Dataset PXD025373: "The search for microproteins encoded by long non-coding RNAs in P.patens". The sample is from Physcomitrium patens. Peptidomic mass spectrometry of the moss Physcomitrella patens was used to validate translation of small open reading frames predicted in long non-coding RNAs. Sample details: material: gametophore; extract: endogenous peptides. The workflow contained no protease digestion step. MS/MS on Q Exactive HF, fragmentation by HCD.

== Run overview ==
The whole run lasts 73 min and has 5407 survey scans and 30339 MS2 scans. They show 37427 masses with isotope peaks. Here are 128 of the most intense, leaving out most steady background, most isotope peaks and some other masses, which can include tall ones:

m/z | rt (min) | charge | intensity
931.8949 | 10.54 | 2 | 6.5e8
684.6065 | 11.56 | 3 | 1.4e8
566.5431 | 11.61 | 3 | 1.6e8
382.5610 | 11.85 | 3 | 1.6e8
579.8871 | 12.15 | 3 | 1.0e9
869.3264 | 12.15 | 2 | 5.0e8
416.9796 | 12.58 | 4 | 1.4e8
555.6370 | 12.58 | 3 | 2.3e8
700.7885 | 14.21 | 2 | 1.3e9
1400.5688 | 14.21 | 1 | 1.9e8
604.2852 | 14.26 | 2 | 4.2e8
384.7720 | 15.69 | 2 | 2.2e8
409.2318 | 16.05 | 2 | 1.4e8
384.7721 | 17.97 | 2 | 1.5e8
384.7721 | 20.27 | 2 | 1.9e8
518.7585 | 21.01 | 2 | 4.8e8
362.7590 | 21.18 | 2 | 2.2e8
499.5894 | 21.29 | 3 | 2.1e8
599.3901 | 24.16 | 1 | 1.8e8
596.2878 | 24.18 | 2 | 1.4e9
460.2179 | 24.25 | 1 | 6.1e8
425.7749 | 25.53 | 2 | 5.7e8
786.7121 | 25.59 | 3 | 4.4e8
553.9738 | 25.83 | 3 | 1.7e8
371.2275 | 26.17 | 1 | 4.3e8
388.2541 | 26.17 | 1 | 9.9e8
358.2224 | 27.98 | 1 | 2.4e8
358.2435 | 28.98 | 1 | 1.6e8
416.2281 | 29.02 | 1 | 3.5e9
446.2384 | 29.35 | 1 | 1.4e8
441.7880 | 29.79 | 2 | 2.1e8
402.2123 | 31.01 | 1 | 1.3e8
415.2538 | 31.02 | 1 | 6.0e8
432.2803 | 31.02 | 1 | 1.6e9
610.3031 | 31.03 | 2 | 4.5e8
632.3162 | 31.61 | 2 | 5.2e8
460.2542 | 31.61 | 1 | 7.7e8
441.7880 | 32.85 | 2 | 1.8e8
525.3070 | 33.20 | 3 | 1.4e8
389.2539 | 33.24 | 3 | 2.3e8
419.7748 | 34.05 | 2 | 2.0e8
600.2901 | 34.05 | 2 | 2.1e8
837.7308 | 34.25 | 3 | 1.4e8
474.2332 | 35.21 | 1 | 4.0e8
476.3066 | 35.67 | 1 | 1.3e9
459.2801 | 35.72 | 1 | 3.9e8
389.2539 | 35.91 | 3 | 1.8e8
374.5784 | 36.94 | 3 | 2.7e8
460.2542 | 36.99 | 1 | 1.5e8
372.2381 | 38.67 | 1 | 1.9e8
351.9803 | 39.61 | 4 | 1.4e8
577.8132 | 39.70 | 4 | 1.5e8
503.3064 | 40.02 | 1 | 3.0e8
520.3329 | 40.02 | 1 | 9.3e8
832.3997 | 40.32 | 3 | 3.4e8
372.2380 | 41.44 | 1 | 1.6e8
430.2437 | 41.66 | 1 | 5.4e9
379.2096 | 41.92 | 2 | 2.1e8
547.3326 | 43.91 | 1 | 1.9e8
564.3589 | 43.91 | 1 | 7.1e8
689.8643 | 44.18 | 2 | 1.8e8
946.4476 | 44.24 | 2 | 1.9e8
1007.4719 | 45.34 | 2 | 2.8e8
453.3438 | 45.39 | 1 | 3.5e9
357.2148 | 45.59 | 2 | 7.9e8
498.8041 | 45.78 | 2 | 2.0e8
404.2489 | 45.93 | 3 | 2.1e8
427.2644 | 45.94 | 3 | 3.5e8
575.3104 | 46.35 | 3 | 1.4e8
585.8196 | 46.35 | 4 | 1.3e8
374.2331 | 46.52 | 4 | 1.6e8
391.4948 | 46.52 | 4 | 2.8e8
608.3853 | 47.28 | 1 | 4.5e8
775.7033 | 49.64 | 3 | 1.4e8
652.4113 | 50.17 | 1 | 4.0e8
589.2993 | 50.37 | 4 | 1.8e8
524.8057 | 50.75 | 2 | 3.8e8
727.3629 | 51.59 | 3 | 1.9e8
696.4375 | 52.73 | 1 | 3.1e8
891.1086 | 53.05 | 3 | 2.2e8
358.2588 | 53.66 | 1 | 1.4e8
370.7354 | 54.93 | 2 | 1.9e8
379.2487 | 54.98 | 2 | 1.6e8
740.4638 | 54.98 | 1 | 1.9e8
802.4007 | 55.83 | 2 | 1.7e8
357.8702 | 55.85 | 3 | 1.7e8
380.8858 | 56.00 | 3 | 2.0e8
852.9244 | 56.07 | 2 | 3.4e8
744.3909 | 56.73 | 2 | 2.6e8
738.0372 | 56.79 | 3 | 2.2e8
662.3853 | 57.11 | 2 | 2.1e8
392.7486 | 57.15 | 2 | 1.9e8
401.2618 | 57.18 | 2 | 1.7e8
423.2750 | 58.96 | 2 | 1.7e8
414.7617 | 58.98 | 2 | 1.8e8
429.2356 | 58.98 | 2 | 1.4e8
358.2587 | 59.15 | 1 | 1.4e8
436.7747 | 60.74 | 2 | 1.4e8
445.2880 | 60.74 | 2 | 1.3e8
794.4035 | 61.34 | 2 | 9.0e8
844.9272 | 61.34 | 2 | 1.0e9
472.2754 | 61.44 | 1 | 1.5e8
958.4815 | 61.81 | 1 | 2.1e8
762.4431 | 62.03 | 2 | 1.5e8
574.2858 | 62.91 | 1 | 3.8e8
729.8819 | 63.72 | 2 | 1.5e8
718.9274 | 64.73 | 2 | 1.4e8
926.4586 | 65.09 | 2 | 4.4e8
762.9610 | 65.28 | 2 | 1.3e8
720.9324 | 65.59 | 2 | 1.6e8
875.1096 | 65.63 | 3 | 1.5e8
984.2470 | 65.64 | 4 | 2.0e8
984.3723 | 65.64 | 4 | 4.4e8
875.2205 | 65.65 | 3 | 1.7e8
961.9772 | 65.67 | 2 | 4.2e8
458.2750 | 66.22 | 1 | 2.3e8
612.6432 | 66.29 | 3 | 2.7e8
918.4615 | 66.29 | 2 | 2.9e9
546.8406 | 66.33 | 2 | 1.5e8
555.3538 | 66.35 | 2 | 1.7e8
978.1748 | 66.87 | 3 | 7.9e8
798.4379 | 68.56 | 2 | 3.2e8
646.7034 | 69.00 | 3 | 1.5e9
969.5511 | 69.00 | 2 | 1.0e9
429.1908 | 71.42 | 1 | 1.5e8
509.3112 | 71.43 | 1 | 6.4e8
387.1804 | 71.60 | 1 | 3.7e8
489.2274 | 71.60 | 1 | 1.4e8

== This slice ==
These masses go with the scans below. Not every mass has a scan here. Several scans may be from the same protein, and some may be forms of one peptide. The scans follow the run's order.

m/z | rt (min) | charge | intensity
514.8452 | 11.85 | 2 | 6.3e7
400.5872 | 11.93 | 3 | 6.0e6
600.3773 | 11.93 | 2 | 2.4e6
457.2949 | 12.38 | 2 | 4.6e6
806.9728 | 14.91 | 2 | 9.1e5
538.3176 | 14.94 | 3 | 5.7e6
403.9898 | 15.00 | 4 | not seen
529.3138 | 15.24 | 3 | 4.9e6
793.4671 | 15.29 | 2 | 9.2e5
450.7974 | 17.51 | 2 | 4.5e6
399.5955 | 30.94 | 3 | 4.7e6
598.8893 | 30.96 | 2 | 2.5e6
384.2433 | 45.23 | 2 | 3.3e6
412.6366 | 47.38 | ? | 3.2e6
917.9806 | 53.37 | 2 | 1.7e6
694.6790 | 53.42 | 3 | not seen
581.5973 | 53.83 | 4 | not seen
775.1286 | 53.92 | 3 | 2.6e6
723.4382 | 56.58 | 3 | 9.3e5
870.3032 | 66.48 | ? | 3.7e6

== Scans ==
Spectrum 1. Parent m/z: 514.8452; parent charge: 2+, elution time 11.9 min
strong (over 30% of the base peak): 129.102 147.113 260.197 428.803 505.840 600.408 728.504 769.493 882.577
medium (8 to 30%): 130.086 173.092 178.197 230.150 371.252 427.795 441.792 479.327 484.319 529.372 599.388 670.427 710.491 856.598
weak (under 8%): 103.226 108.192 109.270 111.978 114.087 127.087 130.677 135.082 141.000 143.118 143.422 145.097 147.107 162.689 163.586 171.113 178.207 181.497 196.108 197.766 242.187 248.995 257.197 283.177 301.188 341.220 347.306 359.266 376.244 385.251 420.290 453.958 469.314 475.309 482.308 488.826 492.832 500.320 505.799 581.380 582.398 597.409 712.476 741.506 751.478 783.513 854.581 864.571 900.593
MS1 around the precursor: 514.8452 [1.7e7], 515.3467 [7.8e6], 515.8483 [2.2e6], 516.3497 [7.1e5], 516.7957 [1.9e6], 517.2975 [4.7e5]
Sequence: ATKKAVAVLK (very strong)
Protein: Superoxide dismutase [Cu-Zn] (LOC112287048, A0A7I4EKD8)
Matched peaks:
147.113	y1
260.197	y2
359.266	y3
529.372	y5
600.408	y6
728.504	y7
856.598	y8
428.803	y8 2+
479.327	y9 2+
173.092	b2
301.188	b3
500.320	b5
599.388	b6
670.427	b7
769.493	b8
385.251	b8 2+
882.577	b9
441.792	b9 2+
129.102	y1-H2O
130.086	y1-NH3
242.187	y2-H2O
420.290	y8-NH3 2+
283.177	b3-H2O
482.308	b5-H2O
581.380	b6-H2O
751.478	b8-H2O
376.244	b8-H2O 2+
864.571	b9-H2O
145.097	a2
854.581	a9
505.840	parent-H2O 2+
143.118	AV-CO internal
171.113	AV internal
230.150	TK internal
257.197	KK internal
341.220	AVAV internal

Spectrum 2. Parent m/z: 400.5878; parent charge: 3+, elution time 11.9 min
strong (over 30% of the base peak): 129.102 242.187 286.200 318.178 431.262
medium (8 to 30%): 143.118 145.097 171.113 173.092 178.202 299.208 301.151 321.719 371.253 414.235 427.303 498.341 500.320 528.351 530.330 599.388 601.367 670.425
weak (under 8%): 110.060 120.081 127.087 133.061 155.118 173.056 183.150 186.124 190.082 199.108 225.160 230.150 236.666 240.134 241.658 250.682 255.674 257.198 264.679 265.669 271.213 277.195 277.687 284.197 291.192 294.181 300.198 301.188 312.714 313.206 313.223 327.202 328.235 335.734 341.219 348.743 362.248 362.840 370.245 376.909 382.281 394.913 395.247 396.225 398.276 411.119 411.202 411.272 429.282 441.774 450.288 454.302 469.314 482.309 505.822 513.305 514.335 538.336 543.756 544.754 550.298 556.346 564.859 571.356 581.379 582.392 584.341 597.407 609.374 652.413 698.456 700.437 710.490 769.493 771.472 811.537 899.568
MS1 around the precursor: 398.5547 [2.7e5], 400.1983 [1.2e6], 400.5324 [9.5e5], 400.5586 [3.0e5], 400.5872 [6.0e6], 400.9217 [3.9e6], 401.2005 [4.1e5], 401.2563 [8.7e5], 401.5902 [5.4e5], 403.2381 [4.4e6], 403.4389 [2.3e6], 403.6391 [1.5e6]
Against scan 1, the neutral mass is about 171.07 Da heavier. Recurring here: that scan's b2, b3, b5, b6, b7 and b8. Shifted by that mass: scan 1's y1 to 318.178 (y3 here), y2 to 431.262 (y4 here), y3 to 530.330 (y5 here), y5 to 700.437 (y7 here), y6 to 771.472 (y8 here).
Sequence: ATKKAVAVLKGN (very strong)
Protein: Superoxide dismutase [Cu-Zn] (LOC112287048, A0A7I4EKD8)
Matched peaks:
133.061	y1
190.082	y2
318.178	y3
431.262	y4
530.330	y5
265.669	y5 2+
601.367	y6
700.437	y7
771.472	y8
899.568	y9
450.288	y9 2+
514.335	y10 2+
564.859	y11 2+
376.909	y11 3+
173.092	b2
301.188	b3
429.282	b4
500.320	b5
599.388	b6
300.198	b6 2+
670.425	b7
769.493	b8
173.056	y2-NH3
301.151	y3-NH3
414.235	y4-NH3
513.305	y5-NH3
584.341	y6-NH3
441.774	y9-NH3 2+
505.822	y10-NH3 2+
556.346	y11-NH3 2+
411.272	b4-H2O
482.309	b5-H2O
241.658	b5-H2O 2+
581.379	b6-H2O
291.192	b6-H2O 2+
652.413	b7-H2O
327.202	b7-NH3 2+
145.097	a2
394.913	parent-NH3 3+
143.118	AV-CO internal
171.113	AV internal
186.124	KG internal
230.150	TK internal
242.187	LK internal
257.198	KK internal
284.197	AVL internal
299.208	KAV internal
328.235	KKA internal
341.219	AVAV internal
370.245	KAVA internal
398.276	VLKG internal
427.303	KKAV internal
395.247	parent-NH3 3+ iso1

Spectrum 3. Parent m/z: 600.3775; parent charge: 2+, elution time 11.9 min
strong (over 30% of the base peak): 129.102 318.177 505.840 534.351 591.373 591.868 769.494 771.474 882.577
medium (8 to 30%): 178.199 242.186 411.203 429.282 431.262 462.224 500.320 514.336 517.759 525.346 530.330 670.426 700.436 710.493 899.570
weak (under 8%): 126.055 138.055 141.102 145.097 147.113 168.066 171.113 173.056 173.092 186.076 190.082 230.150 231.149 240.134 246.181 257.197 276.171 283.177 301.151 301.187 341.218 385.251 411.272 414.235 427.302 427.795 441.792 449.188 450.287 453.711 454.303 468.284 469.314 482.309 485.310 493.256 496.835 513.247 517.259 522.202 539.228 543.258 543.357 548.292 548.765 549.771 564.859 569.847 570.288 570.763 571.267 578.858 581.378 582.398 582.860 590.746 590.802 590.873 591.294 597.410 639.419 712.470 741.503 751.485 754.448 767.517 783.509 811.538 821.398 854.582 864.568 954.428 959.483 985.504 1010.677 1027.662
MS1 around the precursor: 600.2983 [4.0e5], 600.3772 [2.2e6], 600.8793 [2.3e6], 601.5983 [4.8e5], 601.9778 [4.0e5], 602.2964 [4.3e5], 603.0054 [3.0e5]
The same neutral mass as scan 2, at another charge and at about the same time. The peaks in common include scan 2's y4, y5, y7, y8, y9, y9 2+, y10 2+ and y11 2+.
Sequence: ATKKAVAVLKGN (very strong)
Protein: Superoxide dismutase [Cu-Zn] (LOC112287048, A0A7I4EKD8)
Matched peaks:
190.082	y2
318.177	y3
431.262	y4
530.330	y5
700.436	y7
771.474	y8
899.570	y9
450.287	y9 2+
1027.662	y10
514.336	y10 2+
564.859	y11 2+
173.092	b2
301.187	b3
429.282	b4
500.320	b5
670.426	b7
769.494	b8
385.251	b8 2+
882.577	b9
441.792	b9 2+
1010.677	b10
505.840	b10 2+
534.351	b11 2+
173.056	y2-NH3
301.151	y3-NH3
414.235	y4-NH3
754.448	y8-NH3
283.177	b3-H2O
411.272	b4-H2O
482.309	b5-H2O
581.378	b6-H2O
751.485	b8-H2O
864.568	b9-H2O
496.835	b10-H2O 2+
525.346	b11-H2O 2+
145.097	a2
741.503	a8
854.582	a9
591.373	parent-H2O 2+
591.868	parent-NH3 2+
171.113	AV internal
230.150	TK internal
242.186	LK internal
257.197	KK internal
341.218	AVAV internal
427.302	KKAV internal

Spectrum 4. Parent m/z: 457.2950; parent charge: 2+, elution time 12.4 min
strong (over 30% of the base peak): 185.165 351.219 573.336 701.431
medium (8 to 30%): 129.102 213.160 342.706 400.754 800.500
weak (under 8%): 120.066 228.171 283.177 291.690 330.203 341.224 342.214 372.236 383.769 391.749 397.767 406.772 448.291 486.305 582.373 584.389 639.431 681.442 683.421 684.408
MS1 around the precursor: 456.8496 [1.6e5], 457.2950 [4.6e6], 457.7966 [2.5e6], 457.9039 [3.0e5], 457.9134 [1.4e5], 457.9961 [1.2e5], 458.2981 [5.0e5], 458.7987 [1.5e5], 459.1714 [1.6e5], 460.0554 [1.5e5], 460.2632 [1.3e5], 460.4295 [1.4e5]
Sequence: IVKSRPLT (very strong)
Protein: Superoxide dismutase [Cu-Zn] (LOC112287048, A0A7I4EKD8)
Matched peaks:
120.066	y1
330.203	y3
486.305	y4
573.336	y5
701.431	y6
351.219	y6 2+
800.500	y7
400.754	y7 2+
213.160	b2
584.389	b5
681.442	b6
341.224	b6 2+
397.767	b7 2+
683.421	y6-H2O
684.408	y6-NH3
342.214	y6-H2O 2+
342.706	y6-NH3 2+
391.749	y7-H2O 2+
185.165	a2
448.291	parent-H2O 2+
228.171	VK internal
372.236	KSR internal

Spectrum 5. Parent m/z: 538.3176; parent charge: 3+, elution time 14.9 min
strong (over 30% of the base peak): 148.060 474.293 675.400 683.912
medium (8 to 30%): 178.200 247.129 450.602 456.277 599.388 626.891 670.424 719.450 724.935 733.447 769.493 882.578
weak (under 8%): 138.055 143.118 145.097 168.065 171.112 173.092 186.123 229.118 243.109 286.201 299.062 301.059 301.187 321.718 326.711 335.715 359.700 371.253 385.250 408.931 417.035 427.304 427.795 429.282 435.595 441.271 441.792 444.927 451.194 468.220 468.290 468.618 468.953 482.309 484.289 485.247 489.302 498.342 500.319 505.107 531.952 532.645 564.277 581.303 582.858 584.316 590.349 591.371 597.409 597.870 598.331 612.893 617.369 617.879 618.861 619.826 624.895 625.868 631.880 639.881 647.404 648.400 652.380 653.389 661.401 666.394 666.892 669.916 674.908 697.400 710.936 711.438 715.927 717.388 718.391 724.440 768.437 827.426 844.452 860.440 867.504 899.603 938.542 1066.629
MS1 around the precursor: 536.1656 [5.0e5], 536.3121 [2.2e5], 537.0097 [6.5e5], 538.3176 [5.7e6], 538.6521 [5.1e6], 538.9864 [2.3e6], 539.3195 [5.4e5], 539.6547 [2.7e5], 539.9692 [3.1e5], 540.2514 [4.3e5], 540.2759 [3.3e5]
Compared with scan 2, this peptide measures about 413.19 Da heavier. Recurring here: that scan's b2, b3, b4, b5, b6, b7 and b8. Shifted by that mass: scan 2's y4 to 844.452 (y8 here).
Sequence: ATKKAVAVLKGNANVE (very strong)
Protein: a variant or close relative of Superoxide dismutase [Cu-Zn] (LOC112287048, A0A7I4EKD8)
Matched peaks:
148.060	y1
247.129	y2
844.452	y8
173.092	b2
301.187	b3
429.282	b4
500.319	b5
599.388	b6
670.424	b7
335.715	b7 2+
769.493	b8
385.250	b8 2+
882.578	b9
441.792	b9 2+
591.371	b12 2+
626.891	b13 2+
683.912	b14 2+
733.447	b15 2+
229.118	y2-H2O
827.426	y8-NH3
482.309	b5-H2O
326.711	b7-H2O 2+
582.858	b12-NH3 2+
674.908	b14-H2O 2+
675.400	b14-NH3 2+
724.440	b15-H2O 2+
724.935	b15-NH3 2+
145.097	a2
532.645	parent-NH3 3+
143.118	AV-CO internal
171.112	AV internal
186.123	KG internal
243.109	GNA internal
427.304	KKAV internal

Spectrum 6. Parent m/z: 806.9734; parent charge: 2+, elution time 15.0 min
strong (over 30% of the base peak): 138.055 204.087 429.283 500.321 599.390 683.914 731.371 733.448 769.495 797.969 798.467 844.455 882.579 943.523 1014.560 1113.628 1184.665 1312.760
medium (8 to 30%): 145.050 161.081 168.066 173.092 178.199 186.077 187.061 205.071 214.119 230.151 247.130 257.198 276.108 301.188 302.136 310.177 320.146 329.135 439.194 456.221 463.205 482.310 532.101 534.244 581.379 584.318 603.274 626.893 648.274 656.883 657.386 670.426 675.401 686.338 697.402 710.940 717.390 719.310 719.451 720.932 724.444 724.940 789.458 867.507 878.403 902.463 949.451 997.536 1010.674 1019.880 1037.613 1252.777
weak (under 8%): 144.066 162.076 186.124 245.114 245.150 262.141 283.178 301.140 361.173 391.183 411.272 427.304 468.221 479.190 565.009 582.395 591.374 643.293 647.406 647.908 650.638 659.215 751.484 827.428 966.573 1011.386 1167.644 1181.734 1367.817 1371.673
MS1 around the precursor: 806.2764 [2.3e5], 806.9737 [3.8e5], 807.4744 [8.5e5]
Same neutral mass as scan 5, at another charge and at about the same time. Recurring here: scan 5's b8, b9, b12 2+, b13 2+, b14 2+, b15 2+, y2 and y8.
Sequence: ATKKAVAVLKGNANVE (very strong)
Protein: a variant or close relative of Superoxide dismutase [Cu-Zn] (LOC112287048, A0A7I4EKD8)
Matched peaks:
247.130	y2
361.173	y3
603.274	y6
731.371	y7
844.455	y8
943.523	y9
1014.560	y10
1113.628	y11
1184.665	y12
1312.760	y13
656.883	y13 2+
720.932	y14 2+
173.092	b2
301.188	b3
429.283	b4
500.321	b5
599.390	b6
670.426	b7
769.495	b8
882.579	b9
1010.674	b10
1181.734	b12
591.374	b12 2+
1252.777	b13
626.893	b13 2+
683.914	b14 2+
733.448	b15 2+
827.428	y8-NH3
997.536	y10-NH3
1167.644	y12-NH3
584.318	y12-NH3 2+
283.178	b3-H2O
411.272	b4-H2O
482.310	b5-H2O
581.379	b6-H2O
751.484	b8-H2O
675.401	b14-NH3 2+
724.444	b15-H2O 2+
724.940	b15-NH3 2+
797.969	parent-H2O 2+
798.467	parent-NH3 2+
186.124	KG internal
214.119	NV internal
230.151	TK internal
257.198	KK internal
427.304	KKAV internal
657.386	y13 2+ iso1

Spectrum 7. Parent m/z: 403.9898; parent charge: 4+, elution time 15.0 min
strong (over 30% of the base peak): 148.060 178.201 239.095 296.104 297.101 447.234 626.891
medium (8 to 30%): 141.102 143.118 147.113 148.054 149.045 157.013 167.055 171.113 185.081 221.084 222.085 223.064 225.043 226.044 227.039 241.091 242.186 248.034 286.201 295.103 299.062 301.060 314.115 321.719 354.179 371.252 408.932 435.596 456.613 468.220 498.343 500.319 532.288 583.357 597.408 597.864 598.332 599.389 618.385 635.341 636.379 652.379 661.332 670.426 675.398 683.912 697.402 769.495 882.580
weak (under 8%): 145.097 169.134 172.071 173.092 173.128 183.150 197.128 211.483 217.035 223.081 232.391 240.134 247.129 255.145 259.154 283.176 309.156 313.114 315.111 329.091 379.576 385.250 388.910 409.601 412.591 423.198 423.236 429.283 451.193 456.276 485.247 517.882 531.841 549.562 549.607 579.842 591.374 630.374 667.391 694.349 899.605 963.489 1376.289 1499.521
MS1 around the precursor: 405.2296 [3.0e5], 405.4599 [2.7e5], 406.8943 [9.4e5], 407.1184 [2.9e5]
Same neutral mass as scan 5, in a different charge state and at about the same time. Recurring here: that scan's b8, b8 2+, b9, b12 2+, b13 2+, b14 2+, y1 and y2.
Sequence: ATKKAVAVLKGNANVE (very strong)
Protein: a variant or close relative of Superoxide dismutase [Cu-Zn] (LOC112287048, A0A7I4EKD8)
Matched peaks:
148.060	y1
247.129	y2
173.092	b2
429.283	b4
500.319	b5
599.389	b6
670.426	b7
769.495	b8
385.250	b8 2+
882.580	b9
591.374	b12 2+
626.891	b13 2+
683.912	b14 2+
456.276	b14 3+
283.176	b3-H2O
618.385	b13-NH3 2+
675.398	b14-NH3 2+
145.097	a2
456.613	b14 3+ iso1

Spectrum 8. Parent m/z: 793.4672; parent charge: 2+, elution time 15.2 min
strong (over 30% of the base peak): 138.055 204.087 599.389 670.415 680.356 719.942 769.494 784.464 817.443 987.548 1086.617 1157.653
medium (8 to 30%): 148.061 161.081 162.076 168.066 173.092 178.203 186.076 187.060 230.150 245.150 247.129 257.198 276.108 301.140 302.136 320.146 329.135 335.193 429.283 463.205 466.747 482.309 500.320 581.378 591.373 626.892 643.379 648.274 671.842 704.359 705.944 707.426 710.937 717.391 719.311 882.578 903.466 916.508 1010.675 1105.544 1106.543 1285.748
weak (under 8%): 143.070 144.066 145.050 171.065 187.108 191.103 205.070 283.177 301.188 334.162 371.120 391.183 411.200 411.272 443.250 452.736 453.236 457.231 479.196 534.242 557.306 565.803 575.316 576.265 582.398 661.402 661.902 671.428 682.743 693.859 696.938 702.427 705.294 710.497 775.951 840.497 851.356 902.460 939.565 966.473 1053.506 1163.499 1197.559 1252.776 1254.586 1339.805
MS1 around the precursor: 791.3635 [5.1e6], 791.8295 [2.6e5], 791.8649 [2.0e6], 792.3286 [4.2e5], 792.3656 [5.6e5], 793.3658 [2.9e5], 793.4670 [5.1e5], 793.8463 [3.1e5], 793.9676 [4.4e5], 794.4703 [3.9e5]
Against scan 2, the neutral mass is about 386.18 Da heavier. The peaks in common include scan 2's b2, b3, b4, b5, b6 and b8. Shifted by that mass: that scan's y2 to 576.265 (y6 here), y3 to 704.359 (y7 here), y4 to 817.443 (y8 here), y5 to 916.508 (y9 here), y6 to 987.548 (y10 here).
Sequence: ATKKAVAVLKGNASVE (very strong)
Protein: Superoxide dismutase [Cu-Zn] (LOC112287048, A0A7I4EKD8)
Matched peaks:
148.061	y1
247.129	y2
334.162	y3
576.265	y6
704.359	y7
817.443	y8
916.508	y9
987.548	y10
1086.617	y11
1157.653	y12
1285.748	y13
643.379	y13 2+
707.426	y14 2+
173.092	b2
301.188	b3
429.283	b4
500.320	b5
599.389	b6
769.494	b8
882.578	b9
1010.675	b10
591.373	b12 2+
1252.776	b13
626.892	b13 2+
1339.805	b14
719.942	b15 2+
283.177	b3-H2O
411.272	b4-H2O
482.309	b5-H2O
581.378	b6-H2O
661.402	b14-H2O 2+
710.937	b15-H2O 2+
784.464	parent-H2O 2+
187.108	SV internal
230.150	TK internal
257.198	KK internal
661.902	b14-H2O 2+ iso1

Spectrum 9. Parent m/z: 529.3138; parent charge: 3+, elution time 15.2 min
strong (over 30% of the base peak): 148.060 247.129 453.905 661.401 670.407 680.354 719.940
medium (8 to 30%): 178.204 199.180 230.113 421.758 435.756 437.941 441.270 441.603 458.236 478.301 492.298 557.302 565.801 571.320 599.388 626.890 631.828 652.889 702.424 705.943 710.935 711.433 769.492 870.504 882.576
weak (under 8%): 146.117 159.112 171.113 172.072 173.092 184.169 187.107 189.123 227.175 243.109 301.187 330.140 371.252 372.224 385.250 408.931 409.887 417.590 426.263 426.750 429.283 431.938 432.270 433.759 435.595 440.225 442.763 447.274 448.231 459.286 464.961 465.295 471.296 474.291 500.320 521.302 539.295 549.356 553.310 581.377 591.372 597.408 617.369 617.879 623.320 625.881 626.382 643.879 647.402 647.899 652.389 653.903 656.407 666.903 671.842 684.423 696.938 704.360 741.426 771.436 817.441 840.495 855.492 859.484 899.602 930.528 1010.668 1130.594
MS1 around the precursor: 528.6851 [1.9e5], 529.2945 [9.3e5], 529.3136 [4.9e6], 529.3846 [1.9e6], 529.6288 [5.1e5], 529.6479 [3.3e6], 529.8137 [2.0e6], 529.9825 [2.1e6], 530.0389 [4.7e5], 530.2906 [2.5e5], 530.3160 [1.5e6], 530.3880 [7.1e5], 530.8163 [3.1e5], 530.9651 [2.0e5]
The same neutral mass as scan 8, at another charge and at about the same time. Recurring here: scan 8's b10, b12 2+, b13 2+, b15 2+, y1, y2, y7 and y8.
Sequence: ATKKAVAVLKGNASVE (very strong)
Protein: Superoxide dismutase [Cu-Zn] (LOC112287048, A0A7I4EKD8)
Matched peaks:
148.060	y1
247.129	y2
704.360	y7
817.441	y8
173.092	b2
301.187	b3
429.283	b4
500.320	b5
599.388	b6
769.492	b8
385.250	b8 2+
882.576	b9
1010.668	b10
591.372	b12 2+
626.890	b13 2+
670.407	b14 2+
719.940	b15 2+
581.377	b6-H2O
617.879	b13-H2O 2+
661.401	b14-H2O 2+
710.935	b15-H2O 2+
711.433	b15-NH3 2+
159.112	SV-CO internal
171.113	AV internal
172.072	GN internal
187.107	SV internal
243.109	GNA internal
330.140	GNAS internal

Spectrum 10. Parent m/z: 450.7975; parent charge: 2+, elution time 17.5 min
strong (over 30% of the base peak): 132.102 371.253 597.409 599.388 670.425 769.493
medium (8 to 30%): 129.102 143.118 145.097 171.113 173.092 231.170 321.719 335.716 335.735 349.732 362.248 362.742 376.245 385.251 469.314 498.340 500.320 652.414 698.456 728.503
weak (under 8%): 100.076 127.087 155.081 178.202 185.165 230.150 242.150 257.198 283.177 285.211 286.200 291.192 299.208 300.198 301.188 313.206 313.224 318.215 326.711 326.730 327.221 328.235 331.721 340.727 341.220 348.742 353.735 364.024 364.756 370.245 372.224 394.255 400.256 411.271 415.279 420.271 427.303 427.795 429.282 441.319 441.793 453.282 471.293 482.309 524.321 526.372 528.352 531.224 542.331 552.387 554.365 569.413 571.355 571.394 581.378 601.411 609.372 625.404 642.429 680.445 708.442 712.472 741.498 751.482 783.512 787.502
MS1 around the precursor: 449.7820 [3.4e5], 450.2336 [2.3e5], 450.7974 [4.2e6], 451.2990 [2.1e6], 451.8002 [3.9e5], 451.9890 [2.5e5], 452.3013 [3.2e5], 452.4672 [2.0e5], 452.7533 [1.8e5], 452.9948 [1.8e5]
Against scan 1, this peptide measures about 128.10 Da lighter. The peaks in common include that scan's b2, b3, b5, b6, b7, b8 and b8 2+. Shifted by that mass, divided by the ion's charge: that scan's y2 to 132.102 (y1 here), y3 to 231.170 (y2 here), y8 to 728.503 (y7 here), y8 2+ to 364.756 (y7 2+ here), y9 2+ to 415.279 (y8 2+ here).
Sequence: ATKKAVAVL (very strong)
Protein: Superoxide dismutase [Cu-Zn] (LOC112287048, A0A7I4EKD8)
Matched peaks:
132.102	y1
231.170	y2
728.503	y7
364.756	y7 2+
415.279	y8 2+
173.092	b2
301.188	b3
429.282	b4
500.320	b5
599.388	b6
300.198	b6 2+
670.425	b7
335.716	b7 2+
769.493	b8
385.251	b8 2+
155.081	b2-H2O
283.177	b3-H2O
411.271	b4-H2O
482.309	b5-H2O
242.150	b5-NH3 2+
581.378	b6-H2O
291.192	b6-H2O 2+
652.414	b7-H2O
326.711	b7-H2O 2+
751.482	b8-H2O
376.245	b8-H2O 2+
145.097	a2
571.394	a6
642.429	a7
741.498	a8
441.793	parent-H2O 2+
143.118	AV-CO internal
171.113	AV internal
230.150	TK internal
257.198	KK internal
299.208	KAV internal
328.235	KKA internal
341.220	AVAV internal
370.245	KAVA internal
427.303	KKAV internal

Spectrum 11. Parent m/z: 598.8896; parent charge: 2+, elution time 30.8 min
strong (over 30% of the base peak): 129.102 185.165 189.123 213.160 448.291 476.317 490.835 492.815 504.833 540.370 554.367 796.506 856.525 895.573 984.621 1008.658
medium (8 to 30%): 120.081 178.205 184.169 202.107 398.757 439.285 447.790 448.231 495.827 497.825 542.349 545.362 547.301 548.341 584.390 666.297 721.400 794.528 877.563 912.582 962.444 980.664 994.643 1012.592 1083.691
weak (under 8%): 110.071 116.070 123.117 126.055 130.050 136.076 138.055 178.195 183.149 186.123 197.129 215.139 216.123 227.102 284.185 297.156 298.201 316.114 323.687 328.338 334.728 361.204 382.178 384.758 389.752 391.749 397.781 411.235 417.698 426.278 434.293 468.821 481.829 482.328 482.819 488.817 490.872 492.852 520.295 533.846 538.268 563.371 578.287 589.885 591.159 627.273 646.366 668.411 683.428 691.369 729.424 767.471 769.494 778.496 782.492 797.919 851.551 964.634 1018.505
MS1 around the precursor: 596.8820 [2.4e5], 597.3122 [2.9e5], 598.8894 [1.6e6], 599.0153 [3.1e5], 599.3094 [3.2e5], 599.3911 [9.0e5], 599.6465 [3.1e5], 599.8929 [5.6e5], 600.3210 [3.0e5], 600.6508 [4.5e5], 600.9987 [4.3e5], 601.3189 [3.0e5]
Against scan 4, the neutral mass is about 283.19 Da heavier. Shared peaks include scan 4's b2 and b5. Shifted by that mass, divided by the ion's charge: that scan's y4 to 769.494 (y7 here), y5 to 856.525 (y8 here), y6 to 984.621 (y9 here), y6 2+ to 492.815 (y9 2+ here), y7 to 1083.691 (y10 here).
Sequence: IVKSRPLTIVA (very strong)
Protein: Superoxide dismutase [Cu-Zn] (LOC112287048, A0A7I4EKD8)
Matched peaks:
189.123	y2
769.494	y7
856.525	y8
984.621	y9
492.815	y9 2+
1083.691	y10
542.349	y10 2+
213.160	b2
584.390	b5
794.528	b7
895.573	b8
448.291	b8 2+
1008.658	b9
504.833	b9 2+
554.367	b10 2+
284.185	b5-NH3 2+
877.563	b8-H2O
439.285	b8-H2O 2+
495.827	b9-H2O 2+
545.362	b10-H2O 2+
185.165	a2
980.664	a9
589.885	parent-H2O 2+
197.129	LT-H2O internal
215.139	LT internal

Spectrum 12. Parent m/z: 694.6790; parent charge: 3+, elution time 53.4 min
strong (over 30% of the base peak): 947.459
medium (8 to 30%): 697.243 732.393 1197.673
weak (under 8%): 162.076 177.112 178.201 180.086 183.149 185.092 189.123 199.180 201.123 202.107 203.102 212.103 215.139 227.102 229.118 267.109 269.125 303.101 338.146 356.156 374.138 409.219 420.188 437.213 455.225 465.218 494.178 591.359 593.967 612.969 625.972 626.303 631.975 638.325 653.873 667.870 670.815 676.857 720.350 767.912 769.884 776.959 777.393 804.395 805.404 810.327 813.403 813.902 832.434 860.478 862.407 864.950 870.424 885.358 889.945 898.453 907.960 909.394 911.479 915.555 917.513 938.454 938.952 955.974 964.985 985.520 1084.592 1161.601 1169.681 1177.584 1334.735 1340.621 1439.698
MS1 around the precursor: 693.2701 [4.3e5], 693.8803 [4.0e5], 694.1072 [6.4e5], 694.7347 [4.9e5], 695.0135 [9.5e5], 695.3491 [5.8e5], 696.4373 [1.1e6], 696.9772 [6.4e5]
Sequence: GPNSVVGRAFVIHEAEDDLG (very strong)
Protein: a variant or close relative of Superoxide dismutase [Cu-Zn] (LOC112287048, A0A7I4EKD8)
Matched peaks:
189.123	y2
885.358	y8
269.125	b3
356.156	b4
455.225	b5
985.520	b10
1084.592	b11
1197.673	b12
1334.735	b13
667.870	b13 2+
732.393	b14 2+
767.912	b15 2+
832.434	b16 2+
889.945	b17 2+
947.459	b18 2+
805.404	y15-H2O 2+
898.453	y17-H2O 2+
955.974	y18-NH3 2+
338.146	b4-H2O
437.213	b5-H2O
938.454	b18-H2O 2+
938.952	b18-NH3 2+
1169.681	a12
201.123	DL-CO internal
212.103	PN internal
229.118	DL internal
267.109	HE internal

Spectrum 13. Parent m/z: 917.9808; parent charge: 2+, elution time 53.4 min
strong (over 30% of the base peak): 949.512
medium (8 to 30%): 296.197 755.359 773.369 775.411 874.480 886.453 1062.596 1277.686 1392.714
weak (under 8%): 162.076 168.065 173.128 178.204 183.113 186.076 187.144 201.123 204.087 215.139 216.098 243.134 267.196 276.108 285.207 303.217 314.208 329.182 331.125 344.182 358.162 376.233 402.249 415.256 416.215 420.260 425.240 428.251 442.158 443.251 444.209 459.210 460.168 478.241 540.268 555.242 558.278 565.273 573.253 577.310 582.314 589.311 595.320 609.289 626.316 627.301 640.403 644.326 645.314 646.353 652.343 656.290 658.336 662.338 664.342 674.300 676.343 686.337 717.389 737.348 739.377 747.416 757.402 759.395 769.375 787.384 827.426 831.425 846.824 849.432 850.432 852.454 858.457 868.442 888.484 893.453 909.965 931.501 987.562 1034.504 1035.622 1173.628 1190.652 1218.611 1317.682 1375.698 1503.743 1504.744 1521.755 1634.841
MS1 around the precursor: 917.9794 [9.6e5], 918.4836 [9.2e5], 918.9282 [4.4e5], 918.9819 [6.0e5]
Sequence: VTLEDSQIPLSGPHSVVG (very strong)
Protein: Superoxide dismutase [Cu-Zn] (LOC112287048, A0A7I4EKD8)
Matched peaks:
595.320	y6
652.343	y7
739.377	y8
852.454	y9
949.512	y10
1062.596	y11
1190.652	y12
1277.686	y13
1392.714	y14
1521.755	y15
1634.841	y16
868.442	y17 2+
201.123	b2
314.208	b3
443.251	b4
558.278	b5
645.314	b6
773.369	b7
886.453	b8
577.310	y6-H2O
931.501	y10-H2O
1173.628	y12-NH3
1375.698	y14-NH3
1503.743	y15-H2O
1504.744	y15-NH3
183.113	b2-H2O
296.197	b3-H2O
425.240	b4-H2O
540.268	b5-H2O
627.301	b6-H2O
755.359	b7-H2O
173.128	a2
415.256	a4
858.457	a8
187.144	TL-CO internal
215.139	TL internal
216.098	SQ internal
243.134	LE internal
329.182	SQI internal
331.125	DSQ internal
344.182	TLE internal
358.162	LED internal
444.209	DSQI internal
459.210	TLED internal
460.168	EDSQ internal
589.311	PLSGPH internal

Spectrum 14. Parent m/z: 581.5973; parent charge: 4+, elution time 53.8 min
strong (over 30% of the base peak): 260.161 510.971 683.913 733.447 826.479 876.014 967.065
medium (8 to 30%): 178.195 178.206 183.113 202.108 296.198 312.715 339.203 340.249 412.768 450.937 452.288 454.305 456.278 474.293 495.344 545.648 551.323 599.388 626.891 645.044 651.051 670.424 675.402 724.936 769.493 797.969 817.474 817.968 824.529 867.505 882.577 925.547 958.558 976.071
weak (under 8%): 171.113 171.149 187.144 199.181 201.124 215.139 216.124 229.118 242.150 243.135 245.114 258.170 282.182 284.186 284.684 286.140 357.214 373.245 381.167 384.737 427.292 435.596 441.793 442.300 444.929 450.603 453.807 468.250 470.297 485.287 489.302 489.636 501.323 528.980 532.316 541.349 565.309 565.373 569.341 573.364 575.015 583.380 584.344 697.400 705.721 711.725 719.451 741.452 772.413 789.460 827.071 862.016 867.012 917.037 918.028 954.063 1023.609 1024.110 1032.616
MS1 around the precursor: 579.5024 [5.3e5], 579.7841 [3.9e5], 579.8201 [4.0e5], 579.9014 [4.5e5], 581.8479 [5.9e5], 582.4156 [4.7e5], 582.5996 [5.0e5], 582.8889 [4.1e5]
Relative to scan 6, the neutral mass is about 710.43 Da heavier. The peaks in common include scan 6's b6, b7, b8, b9, b13 2+, b14 2+ and b15 2+.
Sequence: ATKKAVAVLKGNANVEGVVTLLQ (very strong)
Protein: a variant or close relative of Superoxide dismutase [Cu-Zn] (LOC112287048, A0A7I4EKD8)
Matched peaks:
260.161	y2
373.245	y3
474.293	y4
573.364	y5
599.388	b6
670.424	b7
769.493	b8
882.577	b9
441.793	b9 2+
626.891	b13 2+
683.913	b14 2+
456.278	b14 3+
733.447	b15 2+
489.302	b15 3+
797.969	b16 2+
532.316	b16 3+
826.479	b17 2+
551.323	b17 3+
876.014	b18 2+
584.344	b18 3+
925.547	b19 2+
976.071	b20 2+
651.051	b20 3+
1032.616	b21 2+
243.135	y2-NH3
242.150	b5-NH3 2+
675.402	b14-NH3 2+
724.936	b15-NH3 2+
789.460	b16-NH3 2+
817.474	b17-H2O 2+
817.968	b17-NH3 2+
867.012	b18-H2O 2+
867.505	b18-NH3 2+
917.037	b19-NH3 2+
967.065	b20-H2O 2+
1023.609	b21-H2O 2+
1024.110	b21-NH3 2+
171.113	AV internal
183.113	VT-H2O internal
187.144	TL-CO internal
201.124	VT internal
215.139	TL internal
229.118	VE internal
286.140	VEG internal
357.214	GVVT internal
427.292	VTLL internal
489.636	b15 3+ iso1

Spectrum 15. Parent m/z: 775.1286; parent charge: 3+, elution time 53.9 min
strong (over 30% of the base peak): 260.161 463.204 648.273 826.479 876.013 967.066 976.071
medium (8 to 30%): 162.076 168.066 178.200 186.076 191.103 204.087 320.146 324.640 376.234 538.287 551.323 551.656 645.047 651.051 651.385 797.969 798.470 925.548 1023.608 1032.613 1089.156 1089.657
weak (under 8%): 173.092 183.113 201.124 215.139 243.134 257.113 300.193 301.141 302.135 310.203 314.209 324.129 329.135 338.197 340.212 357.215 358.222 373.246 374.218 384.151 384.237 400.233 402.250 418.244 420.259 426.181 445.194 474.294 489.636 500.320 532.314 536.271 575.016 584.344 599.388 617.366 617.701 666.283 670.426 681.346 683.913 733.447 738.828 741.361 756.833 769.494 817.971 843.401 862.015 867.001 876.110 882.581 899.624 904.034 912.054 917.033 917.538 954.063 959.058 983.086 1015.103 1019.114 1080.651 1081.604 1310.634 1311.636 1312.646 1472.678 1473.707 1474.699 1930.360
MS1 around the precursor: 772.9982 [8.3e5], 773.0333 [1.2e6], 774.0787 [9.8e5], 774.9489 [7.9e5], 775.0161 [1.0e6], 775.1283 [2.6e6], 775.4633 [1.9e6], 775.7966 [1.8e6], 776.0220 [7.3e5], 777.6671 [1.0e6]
Same neutral mass as scan 14, at another charge and at about the same time. Shared peaks include scan 14's b17 2+, b18 2+, b19 2+, b20 2+, b21 2+, y2, y3 and y4.
Sequence: ATKKAVAVLKGNANVEGVVTLLQ (very strong)
Protein: a variant or close relative of Superoxide dismutase [Cu-Zn] (LOC112287048, A0A7I4EKD8)
Matched peaks:
260.161	y2
373.246	y3
474.294	y4
173.092	b2
500.320	b5
599.388	b6
670.426	b7
769.494	b8
882.581	b9
683.913	b14 2+
733.447	b15 2+
797.969	b16 2+
826.479	b17 2+
876.013	b18 2+
925.548	b19 2+
976.071	b20 2+
1032.613	b21 2+
1089.156	b22 2+
243.134	y2-NH3
817.971	b17-NH3 2+
867.001	b18-H2O 2+
917.033	b19-NH3 2+
967.066	b20-H2O 2+
1023.608	b21-H2O 2+
1080.651	b22-NH3 2+
300.193	VVT internal
314.209	VTL internal
357.215	GVVT internal
798.470	b16 2+ iso1
917.538	b19-NH3 2+ iso1
1089.657	b22 2+ iso1

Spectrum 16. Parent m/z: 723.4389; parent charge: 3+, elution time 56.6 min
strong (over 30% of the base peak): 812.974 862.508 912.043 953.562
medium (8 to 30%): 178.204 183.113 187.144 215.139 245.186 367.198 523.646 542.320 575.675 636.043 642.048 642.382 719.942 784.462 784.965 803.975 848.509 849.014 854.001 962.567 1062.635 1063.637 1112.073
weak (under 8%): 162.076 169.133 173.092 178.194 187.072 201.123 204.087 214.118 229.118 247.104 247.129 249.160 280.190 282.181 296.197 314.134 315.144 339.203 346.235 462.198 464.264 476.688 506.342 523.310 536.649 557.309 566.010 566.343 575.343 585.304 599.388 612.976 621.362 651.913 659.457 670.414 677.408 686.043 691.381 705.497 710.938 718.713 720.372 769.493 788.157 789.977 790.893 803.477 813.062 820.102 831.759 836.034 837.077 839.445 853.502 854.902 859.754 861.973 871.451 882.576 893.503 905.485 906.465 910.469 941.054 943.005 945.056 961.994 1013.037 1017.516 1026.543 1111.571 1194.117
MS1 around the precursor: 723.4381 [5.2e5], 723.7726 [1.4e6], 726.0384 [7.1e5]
Compared with scan 8, this peptide measures about 582.38 Da heavier. The peaks in common include that scan's b2, b6, b8, b9 and b15 2+.
Sequence: ATKKAVAVLKGNASVEGVVTLL (very strong)
Protein: Superoxide dismutase [Cu-Zn] (LOC112287048, A0A7I4EKD8)
Matched peaks:
245.186	y2
346.235	y3
173.092	b2
599.388	b6
769.493	b8
882.576	b9
719.942	b15 2+
784.462	b16 2+
812.974	b17 2+
862.508	b18 2+
912.043	b19 2+
962.567	b20 2+
710.938	b15-H2O 2+
803.975	b17-H2O 2+
853.502	b18-H2O 2+
854.001	b18-NH3 2+
953.562	b20-H2O 2+
183.113	VT-H2O internal
187.072	EG internal
187.144	TL-CO internal
201.123	VT internal
215.139	TL internal
229.118	VE internal
784.965	b16 2+ iso1

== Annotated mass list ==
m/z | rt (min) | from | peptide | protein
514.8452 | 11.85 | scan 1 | ATKKAVAVLK | Superoxide dismutase [Cu-Zn] (A0A7I4EKD8)
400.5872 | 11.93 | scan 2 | ATKKAVAVLKGN | Superoxide dismutase [Cu-Zn] (A0A7I4EKD8)
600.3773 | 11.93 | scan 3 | ATKKAVAVLKGN | Superoxide dismutase [Cu-Zn] (A0A7I4EKD8)
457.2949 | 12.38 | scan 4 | IVKSRPLT | Superoxide dismutase [Cu-Zn] (A0A7I4EKD8)
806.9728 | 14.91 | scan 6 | ATKKAVAVLKGNANVE | a variant or close relative of Superoxide dismutase [Cu-Zn] (A0A7I4EKD8)
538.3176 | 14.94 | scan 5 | ATKKAVAVLKGNANVE | a variant or close relative of Superoxide dismutase [Cu-Zn] (A0A7I4EKD8)
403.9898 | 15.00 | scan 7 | ATKKAVAVLKGNANVE | a variant or close relative of Superoxide dismutase [Cu-Zn] (A0A7I4EKD8)
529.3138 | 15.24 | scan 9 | ATKKAVAVLKGNASVE | Superoxide dismutase [Cu-Zn] (A0A7I4EKD8)
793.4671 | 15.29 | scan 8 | ATKKAVAVLKGNASVE | Superoxide dismutase [Cu-Zn] (A0A7I4EKD8)
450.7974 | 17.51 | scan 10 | ATKKAVAVL | Superoxide dismutase [Cu-Zn] (A0A7I4EKD8)
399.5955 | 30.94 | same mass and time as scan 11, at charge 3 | IVKSRPLTIVA | Superoxide dismutase [Cu-Zn] (A0A7I4EKD8)
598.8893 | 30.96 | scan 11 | IVKSRPLTIVA | Superoxide dismutase [Cu-Zn] (A0A7I4EKD8)
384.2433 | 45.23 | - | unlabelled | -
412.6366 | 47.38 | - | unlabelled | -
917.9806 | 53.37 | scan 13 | VTLEDSQIPLSGPHSVVG | Superoxide dismutase [Cu-Zn] (A0A7I4EKD8)
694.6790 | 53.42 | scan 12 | GPNSVVGRAFVIHEAEDDLG | a variant or close relative of Superoxide dismutase [Cu-Zn] (A0A7I4EKD8)
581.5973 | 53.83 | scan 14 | ATKKAVAVLKGNANVEGVVTLLQ | a variant or close relative of Superoxide dismutase [Cu-Zn] (A0A7I4EKD8)
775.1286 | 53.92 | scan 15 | ATKKAVAVLKGNANVEGVVTLLQ | a variant or close relative of Superoxide dismutase [Cu-Zn] (A0A7I4EKD8)
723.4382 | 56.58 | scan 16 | ATKKAVAVLKGNASVEGVVTLL | Superoxide dismutase [Cu-Zn] (A0A7I4EKD8)
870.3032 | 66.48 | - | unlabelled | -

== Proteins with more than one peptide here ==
- Scans 1, 2, 3, 4, 5, 6, 7, 8, 9, 10, 11, 12, 13, 14, 15 and 16: 11 peptides of Superoxide dismutase [Cu-Zn] (LOC112287048, A0A7I4EKD8) or of its close relatives.